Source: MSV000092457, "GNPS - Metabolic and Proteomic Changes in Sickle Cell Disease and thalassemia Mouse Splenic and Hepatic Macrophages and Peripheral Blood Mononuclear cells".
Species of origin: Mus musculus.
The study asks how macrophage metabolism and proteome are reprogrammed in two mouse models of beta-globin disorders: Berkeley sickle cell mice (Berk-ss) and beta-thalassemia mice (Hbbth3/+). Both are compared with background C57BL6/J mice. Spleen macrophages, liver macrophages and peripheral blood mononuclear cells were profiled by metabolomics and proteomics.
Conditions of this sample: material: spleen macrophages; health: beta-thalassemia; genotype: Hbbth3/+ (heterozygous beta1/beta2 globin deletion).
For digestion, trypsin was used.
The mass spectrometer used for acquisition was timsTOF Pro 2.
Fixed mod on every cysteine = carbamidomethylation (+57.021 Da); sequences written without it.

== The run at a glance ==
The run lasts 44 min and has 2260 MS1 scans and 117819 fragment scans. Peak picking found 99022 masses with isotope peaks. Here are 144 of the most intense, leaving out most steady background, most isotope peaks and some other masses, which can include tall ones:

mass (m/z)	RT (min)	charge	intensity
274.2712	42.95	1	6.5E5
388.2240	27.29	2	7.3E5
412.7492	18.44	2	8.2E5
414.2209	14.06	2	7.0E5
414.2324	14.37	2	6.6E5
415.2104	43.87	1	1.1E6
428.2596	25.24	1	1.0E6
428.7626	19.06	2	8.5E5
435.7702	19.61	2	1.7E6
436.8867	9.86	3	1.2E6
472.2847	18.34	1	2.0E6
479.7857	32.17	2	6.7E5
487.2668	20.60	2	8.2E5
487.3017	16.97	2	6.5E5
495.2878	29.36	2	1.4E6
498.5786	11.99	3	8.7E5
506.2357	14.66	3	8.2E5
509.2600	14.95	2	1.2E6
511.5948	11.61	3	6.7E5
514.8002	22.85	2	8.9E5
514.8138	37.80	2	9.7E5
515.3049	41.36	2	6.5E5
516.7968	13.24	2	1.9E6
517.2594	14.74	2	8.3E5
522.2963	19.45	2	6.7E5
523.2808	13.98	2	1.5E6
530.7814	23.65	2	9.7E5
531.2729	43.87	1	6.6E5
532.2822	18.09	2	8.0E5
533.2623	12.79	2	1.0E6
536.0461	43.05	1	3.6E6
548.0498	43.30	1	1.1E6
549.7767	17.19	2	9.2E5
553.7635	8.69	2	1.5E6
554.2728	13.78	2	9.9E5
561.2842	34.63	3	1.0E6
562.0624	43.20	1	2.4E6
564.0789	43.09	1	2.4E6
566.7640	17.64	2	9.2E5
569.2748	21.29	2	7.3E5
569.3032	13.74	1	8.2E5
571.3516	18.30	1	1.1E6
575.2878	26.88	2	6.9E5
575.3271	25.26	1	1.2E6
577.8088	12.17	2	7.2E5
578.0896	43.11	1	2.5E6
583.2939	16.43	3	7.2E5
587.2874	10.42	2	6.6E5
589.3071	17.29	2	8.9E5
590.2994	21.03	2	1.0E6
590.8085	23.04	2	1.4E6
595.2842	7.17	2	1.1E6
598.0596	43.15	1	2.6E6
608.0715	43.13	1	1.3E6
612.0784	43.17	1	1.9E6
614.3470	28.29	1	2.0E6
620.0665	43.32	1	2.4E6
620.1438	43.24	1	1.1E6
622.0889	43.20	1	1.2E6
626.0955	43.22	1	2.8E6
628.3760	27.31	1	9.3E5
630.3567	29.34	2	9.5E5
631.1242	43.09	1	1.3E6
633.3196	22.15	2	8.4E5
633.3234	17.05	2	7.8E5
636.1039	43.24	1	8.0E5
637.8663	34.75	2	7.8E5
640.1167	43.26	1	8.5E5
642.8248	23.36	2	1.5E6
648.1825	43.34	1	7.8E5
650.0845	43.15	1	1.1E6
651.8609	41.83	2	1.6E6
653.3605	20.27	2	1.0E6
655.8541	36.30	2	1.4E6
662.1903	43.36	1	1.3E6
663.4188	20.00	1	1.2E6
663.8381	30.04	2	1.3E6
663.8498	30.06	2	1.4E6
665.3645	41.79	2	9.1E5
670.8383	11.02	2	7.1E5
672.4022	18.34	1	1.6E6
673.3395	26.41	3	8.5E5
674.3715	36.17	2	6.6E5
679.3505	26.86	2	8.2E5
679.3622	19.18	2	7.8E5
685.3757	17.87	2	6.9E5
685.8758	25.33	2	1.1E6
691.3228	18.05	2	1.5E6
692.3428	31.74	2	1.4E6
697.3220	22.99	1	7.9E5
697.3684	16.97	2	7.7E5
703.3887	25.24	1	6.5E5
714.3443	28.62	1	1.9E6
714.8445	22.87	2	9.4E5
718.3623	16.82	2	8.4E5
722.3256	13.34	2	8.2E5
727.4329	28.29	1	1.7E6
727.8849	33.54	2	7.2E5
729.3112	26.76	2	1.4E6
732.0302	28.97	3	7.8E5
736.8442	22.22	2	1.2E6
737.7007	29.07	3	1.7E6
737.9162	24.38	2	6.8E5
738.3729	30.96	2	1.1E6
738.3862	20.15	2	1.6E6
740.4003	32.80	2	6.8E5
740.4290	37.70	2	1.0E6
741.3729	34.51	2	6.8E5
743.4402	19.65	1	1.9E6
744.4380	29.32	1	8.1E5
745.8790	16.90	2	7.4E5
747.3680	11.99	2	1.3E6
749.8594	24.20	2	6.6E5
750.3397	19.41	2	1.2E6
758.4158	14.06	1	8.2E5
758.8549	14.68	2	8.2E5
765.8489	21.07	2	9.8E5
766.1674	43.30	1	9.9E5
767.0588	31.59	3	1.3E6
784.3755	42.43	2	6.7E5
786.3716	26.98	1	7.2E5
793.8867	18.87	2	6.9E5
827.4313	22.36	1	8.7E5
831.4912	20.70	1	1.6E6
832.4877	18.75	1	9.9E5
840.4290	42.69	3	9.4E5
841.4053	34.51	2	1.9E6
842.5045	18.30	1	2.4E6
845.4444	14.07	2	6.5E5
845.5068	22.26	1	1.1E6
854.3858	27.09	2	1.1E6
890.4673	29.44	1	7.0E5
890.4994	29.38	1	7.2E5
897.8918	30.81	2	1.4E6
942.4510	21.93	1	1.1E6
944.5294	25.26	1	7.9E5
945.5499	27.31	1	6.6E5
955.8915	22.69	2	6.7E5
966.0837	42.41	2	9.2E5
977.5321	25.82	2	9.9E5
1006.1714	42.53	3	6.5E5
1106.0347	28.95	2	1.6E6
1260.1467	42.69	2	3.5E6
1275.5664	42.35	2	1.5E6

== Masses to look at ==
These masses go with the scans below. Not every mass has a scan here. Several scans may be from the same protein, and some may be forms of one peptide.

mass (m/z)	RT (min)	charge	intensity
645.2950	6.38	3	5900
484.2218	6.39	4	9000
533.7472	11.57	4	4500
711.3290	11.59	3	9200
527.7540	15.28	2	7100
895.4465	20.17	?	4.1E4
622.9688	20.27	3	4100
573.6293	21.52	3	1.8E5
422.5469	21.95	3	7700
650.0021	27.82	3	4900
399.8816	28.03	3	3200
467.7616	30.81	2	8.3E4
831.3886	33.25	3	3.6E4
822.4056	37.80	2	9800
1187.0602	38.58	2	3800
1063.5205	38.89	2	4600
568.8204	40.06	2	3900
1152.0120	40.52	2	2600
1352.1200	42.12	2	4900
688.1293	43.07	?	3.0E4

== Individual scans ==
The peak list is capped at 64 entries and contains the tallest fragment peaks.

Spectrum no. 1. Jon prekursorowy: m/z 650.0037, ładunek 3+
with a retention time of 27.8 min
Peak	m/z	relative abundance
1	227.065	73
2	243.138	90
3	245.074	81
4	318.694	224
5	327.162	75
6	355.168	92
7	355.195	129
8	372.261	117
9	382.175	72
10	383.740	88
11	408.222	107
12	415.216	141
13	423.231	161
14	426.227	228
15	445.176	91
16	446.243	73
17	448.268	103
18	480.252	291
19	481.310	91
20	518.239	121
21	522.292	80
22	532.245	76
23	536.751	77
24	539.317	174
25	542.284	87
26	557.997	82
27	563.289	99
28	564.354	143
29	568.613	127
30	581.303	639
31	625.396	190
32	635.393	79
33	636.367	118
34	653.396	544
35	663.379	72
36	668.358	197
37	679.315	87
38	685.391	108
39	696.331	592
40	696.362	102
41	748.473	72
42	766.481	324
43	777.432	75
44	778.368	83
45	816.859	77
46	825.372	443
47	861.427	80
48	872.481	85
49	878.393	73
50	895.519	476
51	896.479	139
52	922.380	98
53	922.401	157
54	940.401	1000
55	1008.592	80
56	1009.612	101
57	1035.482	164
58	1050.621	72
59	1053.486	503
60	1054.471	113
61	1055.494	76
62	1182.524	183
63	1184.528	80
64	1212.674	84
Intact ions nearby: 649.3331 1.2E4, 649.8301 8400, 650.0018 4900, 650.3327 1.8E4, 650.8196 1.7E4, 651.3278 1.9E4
Assigned peaks: {"423.231": "y3", "480.252": "y4", "581.303": "y5", "696.331": "y6", "825.372": "y7", "940.401": "y8", "1053.486": "y9", "1182.524": "y10", "481.310": "b5", "653.396": "b7", "766.481": "b8", "383.740": "b8^2", "895.519": "b9", "448.268": "b9^2", "1008.592": "b10", "563.289": "y5-H2O", "679.315": "y6-NH3", "922.380": "y8-H2O", "1035.482": "y9-H2O", "518.239": "y9-H2O^2", "564.354": "b6-H2O", "635.393": "b7-H2O", "636.367": "b7-NH3", "318.694": "b7-NH3^2", "748.473": "b8-H2O", "227.065": "int DE-H2O", "245.074": "int DE", "355.195": "int PGVT", "415.216": "int TAIE", "539.317": "int PGVTAI"}
Candidates, best first: {"KVPGVTAIELDEDTGTFR": "99%"}
Protein: RNA-binding protein FXR1 (Fxr1, Q61584)

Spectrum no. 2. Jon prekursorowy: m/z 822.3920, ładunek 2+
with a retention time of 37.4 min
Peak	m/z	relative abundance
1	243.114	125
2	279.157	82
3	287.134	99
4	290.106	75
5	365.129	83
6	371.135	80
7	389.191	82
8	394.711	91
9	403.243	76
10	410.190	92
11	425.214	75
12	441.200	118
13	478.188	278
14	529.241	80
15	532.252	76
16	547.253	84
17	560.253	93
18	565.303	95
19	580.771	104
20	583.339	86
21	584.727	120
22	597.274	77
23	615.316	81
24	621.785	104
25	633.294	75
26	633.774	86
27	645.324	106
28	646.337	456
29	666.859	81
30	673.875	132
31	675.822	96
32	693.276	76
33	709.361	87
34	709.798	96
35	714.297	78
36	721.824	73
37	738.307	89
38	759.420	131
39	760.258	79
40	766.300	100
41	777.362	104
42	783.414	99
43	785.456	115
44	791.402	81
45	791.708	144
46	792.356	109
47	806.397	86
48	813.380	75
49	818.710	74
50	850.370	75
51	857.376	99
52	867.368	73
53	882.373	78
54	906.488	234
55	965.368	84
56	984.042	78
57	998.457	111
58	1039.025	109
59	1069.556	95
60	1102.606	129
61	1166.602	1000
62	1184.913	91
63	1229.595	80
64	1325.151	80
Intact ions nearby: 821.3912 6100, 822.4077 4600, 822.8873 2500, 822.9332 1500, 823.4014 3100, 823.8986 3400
Assigned peaks: {"646.337": "y5", "759.420": "y6", "906.488": "y7", "1069.556": "y8", "1166.602": "y9", "478.188": "b4", "738.307": "b6", "998.457": "b8", "532.252": "y4-NH3", "1102.606": "y9-CH4SO", "867.368": "b7-H2O", "813.380": "parent-H2O^2"}
Candidates, best first: {"STAW(diox)PYFLPM(ox)LNR": "35%"}
Protein: V-type proton ATPase subunit H (Atp6v1h, Q8BVE3), if the peptide is right

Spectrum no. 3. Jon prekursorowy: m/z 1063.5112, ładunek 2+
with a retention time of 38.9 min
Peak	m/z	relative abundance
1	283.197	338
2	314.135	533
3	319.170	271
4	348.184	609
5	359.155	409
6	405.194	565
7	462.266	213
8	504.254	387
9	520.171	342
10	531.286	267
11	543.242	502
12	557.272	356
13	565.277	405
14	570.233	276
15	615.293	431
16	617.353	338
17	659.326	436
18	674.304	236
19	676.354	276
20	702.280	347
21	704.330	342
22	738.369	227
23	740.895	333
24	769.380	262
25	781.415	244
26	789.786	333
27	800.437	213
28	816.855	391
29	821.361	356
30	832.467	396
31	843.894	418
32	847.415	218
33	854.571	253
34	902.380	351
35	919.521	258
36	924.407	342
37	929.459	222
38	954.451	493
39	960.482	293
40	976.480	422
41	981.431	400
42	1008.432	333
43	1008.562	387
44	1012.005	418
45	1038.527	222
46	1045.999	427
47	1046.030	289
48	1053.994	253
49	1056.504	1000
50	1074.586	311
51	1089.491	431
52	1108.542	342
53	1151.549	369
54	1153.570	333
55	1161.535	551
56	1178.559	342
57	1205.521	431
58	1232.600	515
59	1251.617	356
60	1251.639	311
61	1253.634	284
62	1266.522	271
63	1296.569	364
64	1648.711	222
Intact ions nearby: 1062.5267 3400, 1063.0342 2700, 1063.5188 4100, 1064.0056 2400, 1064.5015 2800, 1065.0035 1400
Assigned peaks: {"348.184": "y3", "617.353": "y6", "1151.549": "y10", "954.451": "y17^2", "405.194": "b3", "504.254": "b4", "704.330": "b6", "1089.491": "b10", "1232.600": "y11-H2O", "981.431": "y18-NH3^2", "615.293": "b5-H2O", "1648.711": "b15-NH3"}
Candidates, best first: {"FAWVEADGVNCIM(ox)GVLSNK": "90%"}
Protein: V-type proton ATPase subunit H (Atp6v1h, Q8BVE3)

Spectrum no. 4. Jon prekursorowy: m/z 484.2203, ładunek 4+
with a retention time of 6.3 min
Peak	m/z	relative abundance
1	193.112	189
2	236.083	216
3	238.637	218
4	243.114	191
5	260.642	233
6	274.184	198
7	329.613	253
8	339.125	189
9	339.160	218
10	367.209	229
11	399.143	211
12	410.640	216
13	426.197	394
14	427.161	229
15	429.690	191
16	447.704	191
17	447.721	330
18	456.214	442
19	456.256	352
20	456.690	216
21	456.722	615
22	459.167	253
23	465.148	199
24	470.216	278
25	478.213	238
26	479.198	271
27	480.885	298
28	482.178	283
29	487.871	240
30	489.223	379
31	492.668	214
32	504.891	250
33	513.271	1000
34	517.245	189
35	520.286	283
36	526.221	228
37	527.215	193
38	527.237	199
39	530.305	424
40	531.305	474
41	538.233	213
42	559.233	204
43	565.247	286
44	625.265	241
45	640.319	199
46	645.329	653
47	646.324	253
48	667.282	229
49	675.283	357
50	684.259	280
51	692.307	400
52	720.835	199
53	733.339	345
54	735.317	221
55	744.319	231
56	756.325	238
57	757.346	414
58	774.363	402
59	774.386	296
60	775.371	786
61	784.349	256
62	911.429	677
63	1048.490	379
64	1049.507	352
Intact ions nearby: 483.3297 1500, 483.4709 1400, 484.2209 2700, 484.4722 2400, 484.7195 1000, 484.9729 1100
Assigned peaks: {"274.184": "y2", "530.305": "y4", "645.329": "y5", "774.363": "y6", "911.429": "y7", "456.214": "y7^2", "1048.490": "y8", "193.112": "y3-NH3^2", "513.271": "y4-NH3", "757.346": "y6-NH3", "447.704": "y7-NH3^2", "399.143": "int M(ox)NH"}
Candidates, best first: {"QLVM(ox)NHM(ox)HHEDQQVR": "90%"}
Protein: V-type proton ATPase subunit H (Atp6v1h, Q8BVE3)

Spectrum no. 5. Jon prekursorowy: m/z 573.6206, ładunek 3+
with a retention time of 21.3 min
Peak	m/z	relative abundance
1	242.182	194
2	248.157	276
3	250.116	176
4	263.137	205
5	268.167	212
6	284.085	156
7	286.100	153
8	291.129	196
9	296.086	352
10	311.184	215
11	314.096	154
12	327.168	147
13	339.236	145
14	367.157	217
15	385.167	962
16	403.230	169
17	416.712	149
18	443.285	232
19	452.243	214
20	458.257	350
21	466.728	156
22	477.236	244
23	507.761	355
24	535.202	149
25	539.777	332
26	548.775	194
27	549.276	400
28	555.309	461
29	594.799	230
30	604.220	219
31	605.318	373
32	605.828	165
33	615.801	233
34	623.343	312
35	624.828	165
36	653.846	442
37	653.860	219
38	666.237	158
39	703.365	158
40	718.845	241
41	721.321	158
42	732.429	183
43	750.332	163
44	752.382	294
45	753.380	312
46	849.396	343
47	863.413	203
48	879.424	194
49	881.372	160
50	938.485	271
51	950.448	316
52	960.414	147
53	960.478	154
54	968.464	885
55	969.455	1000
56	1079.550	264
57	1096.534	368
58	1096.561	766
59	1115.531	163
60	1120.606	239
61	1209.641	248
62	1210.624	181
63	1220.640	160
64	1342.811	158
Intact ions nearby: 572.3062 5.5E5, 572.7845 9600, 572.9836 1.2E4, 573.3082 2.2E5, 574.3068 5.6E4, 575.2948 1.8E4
Assigned peaks: {"248.157": "y2", "623.343": "y5", "752.382": "y6", "968.464": "y8", "1096.561": "y9", "548.775": "y9^2", "1209.641": "y10", "605.318": "y10^2", "653.846": "y11^2", "314.096": "b3", "1096.534": "b10", "458.257": "y4-H2O", "863.413": "y7-H2O", "539.777": "y9-H2O^2", "296.086": "b3-H2O", "950.448": "b9-NH3", "286.100": "a3", "477.236": "int FEVT", "535.202": "int EEFE", "555.309": "int PLKSE"}
Candidates, best first: {"(pyro)-ESDVPLKSEEFEVTK": "70%"}
Protein: Myeloid-derived growth factor (Mydgf, Q9CPT4), if the peptide is right

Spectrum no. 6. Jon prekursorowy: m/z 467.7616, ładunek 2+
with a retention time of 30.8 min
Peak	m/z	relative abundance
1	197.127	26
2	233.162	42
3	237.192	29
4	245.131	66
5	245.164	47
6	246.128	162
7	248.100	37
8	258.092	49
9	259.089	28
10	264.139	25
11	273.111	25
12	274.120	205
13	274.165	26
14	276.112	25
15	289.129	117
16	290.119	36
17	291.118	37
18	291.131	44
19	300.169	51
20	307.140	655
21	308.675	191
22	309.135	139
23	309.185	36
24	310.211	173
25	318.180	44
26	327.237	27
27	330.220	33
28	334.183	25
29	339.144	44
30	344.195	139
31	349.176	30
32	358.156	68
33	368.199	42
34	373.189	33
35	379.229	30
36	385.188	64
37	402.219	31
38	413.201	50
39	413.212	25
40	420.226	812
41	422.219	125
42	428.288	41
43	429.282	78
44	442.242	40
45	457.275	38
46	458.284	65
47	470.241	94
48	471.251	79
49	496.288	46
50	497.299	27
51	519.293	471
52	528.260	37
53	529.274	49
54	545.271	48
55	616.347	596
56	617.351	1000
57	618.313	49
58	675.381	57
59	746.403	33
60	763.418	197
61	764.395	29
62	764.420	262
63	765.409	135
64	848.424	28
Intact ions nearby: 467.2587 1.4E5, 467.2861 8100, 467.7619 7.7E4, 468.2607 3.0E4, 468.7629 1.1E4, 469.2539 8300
Assigned peaks: {"307.140": "y2", "420.226": "y3", "519.293": "y4", "616.347": "y5", "308.675": "y5^2", "763.418": "y6", "318.180": "b3", "289.129": "y2-H2O", "290.119": "y2-NH3", "300.169": "b3-H2O", "496.288": "b5-H2O", "197.127": "int PV", "246.128": "int LC-CO", "274.120": "int LC", "310.211": "int PVL", "344.195": "int FPV", "373.189": "int VLC", "470.241": "int PVLC", "617.351": "y5 M+1", "764.420": "y6 M+1"}
Candidates, best first: {"GIFPVLCK selected as M+1": "80%"}
Protein: Pyruvate kinase PKM (Pkm, P52480), if the peptide is right

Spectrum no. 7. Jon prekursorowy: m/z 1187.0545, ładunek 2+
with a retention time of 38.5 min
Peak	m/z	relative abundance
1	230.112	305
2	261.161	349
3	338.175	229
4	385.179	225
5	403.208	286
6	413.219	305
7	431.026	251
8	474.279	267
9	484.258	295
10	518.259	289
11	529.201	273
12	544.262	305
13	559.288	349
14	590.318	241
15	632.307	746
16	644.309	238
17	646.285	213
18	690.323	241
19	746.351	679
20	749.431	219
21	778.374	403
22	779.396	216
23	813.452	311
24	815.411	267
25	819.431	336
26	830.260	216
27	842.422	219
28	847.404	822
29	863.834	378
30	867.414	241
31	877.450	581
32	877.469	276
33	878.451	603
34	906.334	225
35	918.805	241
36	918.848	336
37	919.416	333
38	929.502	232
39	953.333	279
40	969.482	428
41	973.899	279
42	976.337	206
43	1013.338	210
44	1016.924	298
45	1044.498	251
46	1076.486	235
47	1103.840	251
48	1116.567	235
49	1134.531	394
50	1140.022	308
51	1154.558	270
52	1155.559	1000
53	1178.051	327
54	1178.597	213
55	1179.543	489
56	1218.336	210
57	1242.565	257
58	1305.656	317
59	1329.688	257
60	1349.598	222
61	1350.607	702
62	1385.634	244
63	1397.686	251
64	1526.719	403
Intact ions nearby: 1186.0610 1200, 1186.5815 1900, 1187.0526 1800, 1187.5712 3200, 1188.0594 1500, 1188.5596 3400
Assigned peaks: {"518.259": "y5", "632.307": "y6", "746.351": "y8", "847.404": "y9", "1349.598": "y15", "778.374": "b7", "877.450": "b8", "1526.719": "b15", "484.258": "b5-H2O", "1178.051": "parent-H2O^2", "230.112": "int SAA", "878.451": "b8 M+1"}
Candidates, best first: {"APFSVEFVFESGSAATGGNQASGR": "90%"}
Protein: Mannosyl-oligosaccharide glucosidase (Mogs, Q80UM7)

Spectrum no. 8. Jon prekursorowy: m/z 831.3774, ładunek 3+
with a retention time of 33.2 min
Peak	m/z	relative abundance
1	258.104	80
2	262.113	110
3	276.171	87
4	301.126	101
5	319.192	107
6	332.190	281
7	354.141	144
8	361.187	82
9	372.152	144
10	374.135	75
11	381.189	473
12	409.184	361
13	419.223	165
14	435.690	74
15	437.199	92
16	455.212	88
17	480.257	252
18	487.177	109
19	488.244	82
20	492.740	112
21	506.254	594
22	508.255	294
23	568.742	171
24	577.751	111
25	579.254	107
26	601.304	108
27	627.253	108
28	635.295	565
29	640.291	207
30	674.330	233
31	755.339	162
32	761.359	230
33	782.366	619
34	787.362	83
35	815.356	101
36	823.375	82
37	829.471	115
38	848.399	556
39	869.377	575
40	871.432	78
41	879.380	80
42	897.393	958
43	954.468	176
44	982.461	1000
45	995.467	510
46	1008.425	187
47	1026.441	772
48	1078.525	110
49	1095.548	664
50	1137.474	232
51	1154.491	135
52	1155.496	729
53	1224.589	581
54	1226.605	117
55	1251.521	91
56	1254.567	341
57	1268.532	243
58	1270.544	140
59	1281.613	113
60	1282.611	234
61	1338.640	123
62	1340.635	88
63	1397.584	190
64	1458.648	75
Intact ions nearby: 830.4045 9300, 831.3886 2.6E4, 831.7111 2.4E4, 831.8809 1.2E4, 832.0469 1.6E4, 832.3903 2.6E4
Assigned peaks: -
Candidates, best first: unknown
Several fragments fit a peptide of similar m/z: GFGFVCFSSPEEATK [z=2] - b4 409.184, b5 508.255, b7 815.356, y8 848.399, y9 995.467, y10 1155.496, y11 1254.567, y13 1458.648

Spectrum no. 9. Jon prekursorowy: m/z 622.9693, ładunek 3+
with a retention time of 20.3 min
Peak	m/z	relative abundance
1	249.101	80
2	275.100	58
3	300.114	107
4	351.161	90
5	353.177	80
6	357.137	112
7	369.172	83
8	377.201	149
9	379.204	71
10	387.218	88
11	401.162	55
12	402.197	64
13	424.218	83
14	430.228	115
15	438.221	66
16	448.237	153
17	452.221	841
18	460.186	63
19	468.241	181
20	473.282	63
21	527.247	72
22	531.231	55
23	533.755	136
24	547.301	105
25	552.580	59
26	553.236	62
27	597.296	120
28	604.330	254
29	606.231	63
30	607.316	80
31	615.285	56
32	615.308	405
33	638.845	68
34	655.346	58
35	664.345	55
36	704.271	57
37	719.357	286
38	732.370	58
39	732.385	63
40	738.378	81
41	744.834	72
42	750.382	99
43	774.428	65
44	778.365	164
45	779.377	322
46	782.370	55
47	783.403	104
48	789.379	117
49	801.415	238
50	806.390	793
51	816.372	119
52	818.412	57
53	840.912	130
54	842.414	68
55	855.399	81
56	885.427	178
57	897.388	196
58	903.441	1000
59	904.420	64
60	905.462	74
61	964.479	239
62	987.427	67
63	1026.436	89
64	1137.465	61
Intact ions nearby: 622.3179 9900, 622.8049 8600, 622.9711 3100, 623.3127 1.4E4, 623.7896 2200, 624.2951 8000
Assigned peaks: {"377.201": "y3", "448.237": "y4", "547.301": "y5", "604.330": "y6", "719.357": "y7", "806.390": "y8", "903.441": "y9", "452.221": "y9^2", "533.755": "y10^2", "840.912": "y16^2", "801.415": "b8", "964.479": "b9", "430.228": "y4-H2O", "885.427": "y9-H2O", "783.403": "b8-H2O", "357.137": "int PSDG", "527.247": "int PSDGVA"}
Candidates, best first: {"SVPMSTVVYPSDGVATEK": "75%"}

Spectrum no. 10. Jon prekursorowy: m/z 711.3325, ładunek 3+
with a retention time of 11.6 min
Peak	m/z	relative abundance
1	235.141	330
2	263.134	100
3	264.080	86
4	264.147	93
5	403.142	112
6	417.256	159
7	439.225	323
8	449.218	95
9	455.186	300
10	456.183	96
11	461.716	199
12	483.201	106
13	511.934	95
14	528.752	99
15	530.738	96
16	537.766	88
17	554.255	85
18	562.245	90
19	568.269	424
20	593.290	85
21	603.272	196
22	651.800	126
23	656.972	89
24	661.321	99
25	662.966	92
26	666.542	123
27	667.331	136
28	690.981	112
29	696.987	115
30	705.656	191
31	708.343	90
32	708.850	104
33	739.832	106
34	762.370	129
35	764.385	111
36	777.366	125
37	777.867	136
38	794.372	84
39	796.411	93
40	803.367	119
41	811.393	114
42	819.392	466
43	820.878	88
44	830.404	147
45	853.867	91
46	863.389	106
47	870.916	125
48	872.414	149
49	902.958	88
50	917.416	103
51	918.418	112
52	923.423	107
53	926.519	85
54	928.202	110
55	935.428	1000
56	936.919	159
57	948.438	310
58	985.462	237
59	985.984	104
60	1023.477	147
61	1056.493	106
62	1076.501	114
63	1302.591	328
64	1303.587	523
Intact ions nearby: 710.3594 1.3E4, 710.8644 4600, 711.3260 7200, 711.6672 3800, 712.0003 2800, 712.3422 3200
Assigned peaks: {"417.256": "y3", "661.321": "y5", "762.370": "y6", "819.392": "y7", "948.438": "y8", "1076.501": "y9", "603.272": "y10^2", "1302.591": "y11", "651.800": "y11^2", "708.343": "y12^2", "870.916": "y15^2", "935.428": "y16^2", "263.134": "b2", "830.404": "b7", "1056.493": "b9", "528.752": "b9^2", "811.393": "y14-H2O^2", "562.245": "b5-H2O", "235.141": "a2", "705.656": "parent-NH3^3", "455.186": "int ETSH", "708.850": "y12^2 M+1", "1303.587": "y11 M+1"}
Candidates, best first: {"YVETSHLPEQEGTDENRK": "99%"}
Protein: Immunoglobulin superfamily member 6 (Igsf6, P0C6B7)

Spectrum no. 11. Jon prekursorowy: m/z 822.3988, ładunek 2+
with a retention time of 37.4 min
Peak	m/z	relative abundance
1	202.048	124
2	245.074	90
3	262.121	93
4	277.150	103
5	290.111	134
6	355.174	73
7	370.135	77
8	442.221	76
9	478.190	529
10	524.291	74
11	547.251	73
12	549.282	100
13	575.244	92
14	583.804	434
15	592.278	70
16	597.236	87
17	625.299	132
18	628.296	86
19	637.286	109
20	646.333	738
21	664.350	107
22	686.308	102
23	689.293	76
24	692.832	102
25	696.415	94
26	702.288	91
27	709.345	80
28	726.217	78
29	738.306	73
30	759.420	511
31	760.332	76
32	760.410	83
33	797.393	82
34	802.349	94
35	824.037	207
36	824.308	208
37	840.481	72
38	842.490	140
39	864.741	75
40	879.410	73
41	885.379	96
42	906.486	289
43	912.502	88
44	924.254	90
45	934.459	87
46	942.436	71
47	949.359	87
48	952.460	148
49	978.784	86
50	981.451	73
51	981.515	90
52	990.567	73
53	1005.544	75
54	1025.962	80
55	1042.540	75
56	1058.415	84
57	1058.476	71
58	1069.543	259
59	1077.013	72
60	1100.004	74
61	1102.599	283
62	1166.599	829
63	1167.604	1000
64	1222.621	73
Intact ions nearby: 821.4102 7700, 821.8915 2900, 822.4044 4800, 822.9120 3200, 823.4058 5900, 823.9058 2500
Assigned peaks: {"549.282": "y4", "646.333": "y5", "759.420": "y6", "906.486": "y7", "1069.543": "y8", "1166.599": "y9", "583.804": "y9^2", "692.832": "y10^2", "478.190": "b4", "575.244": "b5", "738.306": "b6", "885.379": "b7", "842.490": "y7-CH4SO", "1005.544": "y8-CH4SO", "1102.599": "y9-CH4SO", "547.251": "a5", "290.111": "int AW(diox)", "1167.604": "y9 M+1"}
Candidates, best first: {"STAW(diox)PYFLPM(ox)LNR": "85%"}
Protein: V-type proton ATPase subunit H (Atp6v1h, Q8BVE3)

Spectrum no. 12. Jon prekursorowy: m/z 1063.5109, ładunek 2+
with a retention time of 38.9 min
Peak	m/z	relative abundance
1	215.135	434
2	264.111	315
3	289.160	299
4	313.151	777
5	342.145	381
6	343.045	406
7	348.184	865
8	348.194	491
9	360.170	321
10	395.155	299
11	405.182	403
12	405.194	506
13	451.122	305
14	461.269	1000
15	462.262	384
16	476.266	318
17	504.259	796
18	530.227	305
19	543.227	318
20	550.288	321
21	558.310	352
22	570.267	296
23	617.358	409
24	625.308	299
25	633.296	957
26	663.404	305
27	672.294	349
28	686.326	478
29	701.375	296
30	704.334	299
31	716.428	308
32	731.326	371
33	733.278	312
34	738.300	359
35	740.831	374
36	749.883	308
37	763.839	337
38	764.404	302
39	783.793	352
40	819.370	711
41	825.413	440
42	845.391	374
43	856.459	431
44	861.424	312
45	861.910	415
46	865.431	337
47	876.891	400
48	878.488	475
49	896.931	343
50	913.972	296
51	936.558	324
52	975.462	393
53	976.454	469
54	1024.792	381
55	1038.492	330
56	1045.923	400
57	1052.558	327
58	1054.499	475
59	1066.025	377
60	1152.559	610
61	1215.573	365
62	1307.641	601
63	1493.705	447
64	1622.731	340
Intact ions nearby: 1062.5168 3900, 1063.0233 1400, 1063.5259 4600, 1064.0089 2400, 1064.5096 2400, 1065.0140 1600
Same precursor as scan 3 and at about the same time. Recurring here: that scan's b3, b4, b6, y3 and y6.
Assigned peaks: {"348.184": "y3", "461.269": "y4", "617.358": "y6", "764.404": "y7", "1307.641": "y12", "1493.705": "y14", "1622.731": "y15", "861.424": "y16^2", "405.194": "b3", "504.259": "b4", "633.296": "b5", "704.334": "b6", "819.370": "b7", "975.462": "b9", "686.326": "b6-H2O", "476.266": "a4", "1054.499": "parent-H2O^2"}
Candidates, best first: {"FAWVEADGVNCIM(ox)GVLSNK": "99%"}
Protein: V-type proton ATPase subunit H (Atp6v1h, Q8BVE3)

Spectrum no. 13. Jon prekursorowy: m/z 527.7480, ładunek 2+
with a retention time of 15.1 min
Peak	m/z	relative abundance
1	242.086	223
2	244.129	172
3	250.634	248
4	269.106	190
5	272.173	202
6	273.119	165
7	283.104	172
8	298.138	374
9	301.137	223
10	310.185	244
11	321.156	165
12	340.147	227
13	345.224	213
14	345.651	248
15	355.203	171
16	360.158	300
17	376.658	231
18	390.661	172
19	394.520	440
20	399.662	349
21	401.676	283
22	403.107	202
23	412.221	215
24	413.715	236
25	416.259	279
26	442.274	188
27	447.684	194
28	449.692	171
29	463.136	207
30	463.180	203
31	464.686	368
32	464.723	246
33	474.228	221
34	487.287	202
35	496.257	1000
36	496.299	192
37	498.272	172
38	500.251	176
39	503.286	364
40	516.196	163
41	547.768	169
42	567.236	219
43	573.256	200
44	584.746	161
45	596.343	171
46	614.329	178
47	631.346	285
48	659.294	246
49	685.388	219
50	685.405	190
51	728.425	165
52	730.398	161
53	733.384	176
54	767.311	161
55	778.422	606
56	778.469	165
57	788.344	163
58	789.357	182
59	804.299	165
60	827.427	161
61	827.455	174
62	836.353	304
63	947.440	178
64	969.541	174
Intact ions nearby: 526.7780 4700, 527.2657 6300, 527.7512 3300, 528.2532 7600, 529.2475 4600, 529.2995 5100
Assigned peaks: {"345.224": "y3", "416.259": "y4", "503.286": "y5", "631.346": "y6", "778.422": "y7", "767.311": "b7", "614.329": "y6-NH3"}
Candidates, best first: {"EM(ox)FQSAGIR": "90%"}
Protein: CCA tRNA nucleotidyltransferase 1, mitochondrial (Trnt1, Q8K1J6)

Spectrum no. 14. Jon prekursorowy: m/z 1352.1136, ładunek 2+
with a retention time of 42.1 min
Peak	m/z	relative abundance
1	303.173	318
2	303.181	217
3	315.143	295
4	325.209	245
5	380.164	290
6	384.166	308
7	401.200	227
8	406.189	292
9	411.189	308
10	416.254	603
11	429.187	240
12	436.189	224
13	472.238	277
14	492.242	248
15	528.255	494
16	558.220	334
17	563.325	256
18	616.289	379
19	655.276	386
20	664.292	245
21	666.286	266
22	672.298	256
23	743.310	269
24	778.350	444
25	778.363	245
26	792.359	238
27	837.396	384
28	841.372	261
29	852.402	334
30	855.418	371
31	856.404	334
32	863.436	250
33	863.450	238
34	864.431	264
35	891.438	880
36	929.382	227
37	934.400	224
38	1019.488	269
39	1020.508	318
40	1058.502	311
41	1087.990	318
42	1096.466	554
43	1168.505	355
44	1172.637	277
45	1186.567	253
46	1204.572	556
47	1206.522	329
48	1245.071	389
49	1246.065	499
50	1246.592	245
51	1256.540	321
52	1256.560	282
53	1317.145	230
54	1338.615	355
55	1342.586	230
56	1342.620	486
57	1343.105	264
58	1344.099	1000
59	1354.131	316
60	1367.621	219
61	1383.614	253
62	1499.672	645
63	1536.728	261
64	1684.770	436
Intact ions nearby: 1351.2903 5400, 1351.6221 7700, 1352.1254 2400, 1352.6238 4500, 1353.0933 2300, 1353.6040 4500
Assigned peaks: {"303.181": "y2", "416.254": "y3", "563.325": "y4", "852.402": "y6", "1096.466": "y8", "1367.621": "y11", "1087.990": "y18^2", "1245.071": "y20^2", "528.255": "b4", "778.350": "b6", "891.438": "b7", "1019.488": "b8", "1204.572": "b10", "1058.502": "b9-H2O", "1186.567": "b10-H2O", "863.436": "a7", "1342.620": "parent-H2O^2", "1343.105": "parent-NH3^2", "401.200": "int ISAE", "429.187": "int NWQ", "492.242": "int QSYL"}
Candidates, best first: {"VNWQSYLQGQMISAEDCEFIQR selected as M+1": "85%"}
Protein: V-type proton ATPase subunit H (Atp6v1h, Q8BVE3)

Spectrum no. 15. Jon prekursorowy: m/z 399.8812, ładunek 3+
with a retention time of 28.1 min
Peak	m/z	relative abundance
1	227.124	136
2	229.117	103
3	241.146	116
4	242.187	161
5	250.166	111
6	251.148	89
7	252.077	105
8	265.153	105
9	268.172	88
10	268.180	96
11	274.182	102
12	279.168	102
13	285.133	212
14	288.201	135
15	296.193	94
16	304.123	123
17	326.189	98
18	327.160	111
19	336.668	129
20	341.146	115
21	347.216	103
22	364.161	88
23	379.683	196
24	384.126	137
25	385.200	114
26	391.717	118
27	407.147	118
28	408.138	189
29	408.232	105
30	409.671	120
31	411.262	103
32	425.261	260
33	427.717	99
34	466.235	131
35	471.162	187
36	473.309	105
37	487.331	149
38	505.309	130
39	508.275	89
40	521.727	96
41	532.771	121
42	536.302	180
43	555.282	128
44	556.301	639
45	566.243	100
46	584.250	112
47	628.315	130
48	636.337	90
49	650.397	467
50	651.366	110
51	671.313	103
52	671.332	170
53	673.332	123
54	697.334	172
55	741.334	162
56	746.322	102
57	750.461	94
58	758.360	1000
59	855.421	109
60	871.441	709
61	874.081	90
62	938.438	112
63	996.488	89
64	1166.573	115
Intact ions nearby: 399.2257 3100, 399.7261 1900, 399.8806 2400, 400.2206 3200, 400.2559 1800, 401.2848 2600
Assigned peaks: {"288.201": "y2", "425.261": "y3", "556.301": "y4", "671.332": "y5", "758.360": "y6", "379.683": "y6^2", "871.441": "y7", "408.232": "y3-NH3", "327.160": "y5-H2O^2", "741.334": "y6-NH3", "427.717": "y7-NH3^2", "471.162": "int SDMH"}
Candidates, best first: {"VNILSDMHLR": "99%"}
Protein: RNA-binding protein FXR1 (Fxr1, Q61584)

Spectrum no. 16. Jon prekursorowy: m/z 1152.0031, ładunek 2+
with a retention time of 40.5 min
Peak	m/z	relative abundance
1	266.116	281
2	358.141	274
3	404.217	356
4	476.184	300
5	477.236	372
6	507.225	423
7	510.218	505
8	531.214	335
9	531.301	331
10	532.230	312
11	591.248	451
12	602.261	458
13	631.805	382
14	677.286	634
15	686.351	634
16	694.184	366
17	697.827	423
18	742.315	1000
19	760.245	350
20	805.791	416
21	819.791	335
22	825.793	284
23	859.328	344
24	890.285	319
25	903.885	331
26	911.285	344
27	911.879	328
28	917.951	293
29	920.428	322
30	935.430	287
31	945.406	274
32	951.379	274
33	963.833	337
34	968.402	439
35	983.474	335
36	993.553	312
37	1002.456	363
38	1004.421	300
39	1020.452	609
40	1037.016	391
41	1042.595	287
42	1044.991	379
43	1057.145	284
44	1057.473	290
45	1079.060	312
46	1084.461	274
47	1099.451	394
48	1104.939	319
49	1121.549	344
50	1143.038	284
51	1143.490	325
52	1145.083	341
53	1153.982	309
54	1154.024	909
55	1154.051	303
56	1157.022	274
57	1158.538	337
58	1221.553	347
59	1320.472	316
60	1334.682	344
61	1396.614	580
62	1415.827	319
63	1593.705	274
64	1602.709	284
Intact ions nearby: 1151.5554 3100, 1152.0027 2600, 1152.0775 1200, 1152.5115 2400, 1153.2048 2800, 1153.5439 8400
Assigned peaks: {"677.286": "y6", "968.402": "y8", "1396.614": "y11", "531.214": "b4", "602.261": "b5", "951.379": "y8-NH3", "742.315": "b7-H2O", "1002.456": "b9-H2O", "1143.490": "parent-NH3^2"}
Candidates, best first: {"(pyro)-QQYQATGFLWEQYSDQDGR": "90%"}
Protein: Mannosyl-oligosaccharide glucosidase (Mogs, Q80UM7)

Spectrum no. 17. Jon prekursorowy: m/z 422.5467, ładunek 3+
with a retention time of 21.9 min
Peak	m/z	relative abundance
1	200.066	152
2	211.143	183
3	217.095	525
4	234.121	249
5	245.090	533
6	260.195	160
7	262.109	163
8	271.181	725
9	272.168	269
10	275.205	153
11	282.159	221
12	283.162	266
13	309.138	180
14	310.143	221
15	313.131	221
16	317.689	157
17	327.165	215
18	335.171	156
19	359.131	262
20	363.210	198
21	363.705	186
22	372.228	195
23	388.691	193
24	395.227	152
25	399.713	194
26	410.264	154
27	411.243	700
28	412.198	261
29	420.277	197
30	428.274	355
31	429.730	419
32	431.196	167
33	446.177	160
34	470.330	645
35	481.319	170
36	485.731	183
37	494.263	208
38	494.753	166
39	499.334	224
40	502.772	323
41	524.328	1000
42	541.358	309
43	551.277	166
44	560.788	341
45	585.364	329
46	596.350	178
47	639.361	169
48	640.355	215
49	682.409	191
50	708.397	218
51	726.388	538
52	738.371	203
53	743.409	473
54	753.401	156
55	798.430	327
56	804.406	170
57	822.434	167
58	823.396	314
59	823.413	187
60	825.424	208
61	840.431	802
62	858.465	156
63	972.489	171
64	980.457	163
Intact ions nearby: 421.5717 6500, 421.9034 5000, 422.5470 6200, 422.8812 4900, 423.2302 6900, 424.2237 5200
Assigned peaks: {"272.168": "y2", "428.274": "y3", "541.358": "y4", "271.181": "y4^2", "743.409": "y6", "502.772": "y8^2", "410.264": "y3-H2O", "411.243": "y3-NH3", "524.328": "y4-NH3", "639.361": "y5-NH3", "726.388": "y6-NH3", "363.210": "y6-H2O^2", "363.705": "y6-NH3^2", "840.431": "y7-NH3", "494.263": "y8-NH3^2", "551.277": "y9-NH3^2", "245.090": "b2-NH3", "234.121": "a2"}
Candidates, best first: {"FNFNSDLRPR": "98%"}
Protein: Transcobalamin-2 (Tcn2, O88968)

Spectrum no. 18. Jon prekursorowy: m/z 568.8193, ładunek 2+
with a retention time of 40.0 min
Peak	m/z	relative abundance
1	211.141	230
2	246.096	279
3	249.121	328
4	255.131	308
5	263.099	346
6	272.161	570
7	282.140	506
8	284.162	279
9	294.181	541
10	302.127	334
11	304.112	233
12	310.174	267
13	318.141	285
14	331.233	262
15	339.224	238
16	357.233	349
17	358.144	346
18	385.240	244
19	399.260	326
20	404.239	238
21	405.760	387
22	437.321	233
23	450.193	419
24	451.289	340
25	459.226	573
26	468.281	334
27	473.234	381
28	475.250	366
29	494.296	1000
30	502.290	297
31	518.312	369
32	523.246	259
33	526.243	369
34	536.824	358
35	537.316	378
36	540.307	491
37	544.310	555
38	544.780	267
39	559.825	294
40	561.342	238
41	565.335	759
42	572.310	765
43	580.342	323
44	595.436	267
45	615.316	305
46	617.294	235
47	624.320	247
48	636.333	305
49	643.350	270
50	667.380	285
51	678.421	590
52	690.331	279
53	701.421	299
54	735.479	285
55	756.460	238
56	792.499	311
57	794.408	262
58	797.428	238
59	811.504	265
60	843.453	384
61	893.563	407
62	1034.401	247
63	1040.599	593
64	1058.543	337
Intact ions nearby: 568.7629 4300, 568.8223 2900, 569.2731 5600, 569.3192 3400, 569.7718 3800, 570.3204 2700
Assigned peaks: {"294.181": "y2", "494.296": "y4", "565.335": "y5", "678.421": "y6", "459.226": "b4", "572.310": "b5", "643.350": "b6", "843.453": "b8", "536.824": "parent-CH4SO^2", "559.825": "parent-H2O^2", "272.161": "int LAS", "399.260": "int TLLA"}
Candidates, best first: {"PM(ox)TLLASLFK": "40%"}
Protein: CCA tRNA nucleotidyltransferase 1, mitochondrial (Trnt1, Q8K1J6), if the peptide is right

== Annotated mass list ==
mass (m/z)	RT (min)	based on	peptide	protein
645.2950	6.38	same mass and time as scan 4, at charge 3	QLVM(ox)NHM(ox)HHEDQQVR	Atp6v1h
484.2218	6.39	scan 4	QLVM(ox)NHM(ox)HHEDQQVR	Atp6v1h
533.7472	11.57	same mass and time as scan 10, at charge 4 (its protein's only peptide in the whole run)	YVETSHLPEQEGTDENRK	Igsf6 (rests on one peptide)
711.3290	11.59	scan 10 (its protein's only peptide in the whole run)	YVETSHLPEQEGTDENRK	Igsf6 (rests on one peptide)
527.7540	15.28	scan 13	EM(ox)FQSAGIR	Trnt1
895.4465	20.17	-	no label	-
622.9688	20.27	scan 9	SVPMSTVVYPSDGVATEK (uncertain)	-
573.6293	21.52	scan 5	(pyro)-ESDVPLKSEEFEVTK (uncertain)	Mydgf, if the peptide is right
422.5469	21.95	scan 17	FNFNSDLRPR	Tcn2
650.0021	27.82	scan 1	KVPGVTAIELDEDTGTFR	Fxr1
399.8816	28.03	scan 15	VNILSDMHLR	Fxr1
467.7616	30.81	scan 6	GIFPVLCK selected as M+1 (uncertain)	Pkm, if the peptide is right
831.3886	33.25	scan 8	no label	-
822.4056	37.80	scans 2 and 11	STAW(diox)PYFLPM(ox)LNR	Atp6v1h
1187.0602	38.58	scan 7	APFSVEFVFESGSAATGGNQASGR	Mogs
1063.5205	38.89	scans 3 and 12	FAWVEADGVNCIM(ox)GVLSNK	Atp6v1h
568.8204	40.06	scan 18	PM(ox)TLLASLFK (only a guess)	Trnt1, if the peptide is right
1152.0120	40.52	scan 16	(pyro)-QQYQATGFLWEQYSDQDGR	Mogs
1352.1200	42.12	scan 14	VNWQSYLQGQMISAEDCEFIQR selected as M+1	Atp6v1h
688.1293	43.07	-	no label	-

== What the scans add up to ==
- Scans 1 and 15: 2 peptides of RNA-binding protein FXR1 (Fxr1, Q61584). These scans cover residues 181-190 and 246-263 of its 677 residues.
- Scans 3, 4, 11, 12 and 14: 4 peptides of V-type proton ATPase subunit H (Atp6v1h, Q8BVE3). These scans cover residues 31-52, 120-132, 216-234 and 435-449 of its 483 residues. Scan 2 may belong here too.
- Scans 7 and 16: 2 peptides of Mannosyl-oligosaccharide glucosidase (Mogs, Q80UM7). These scans cover residues 325-348 and 794-812 of its 834 residues.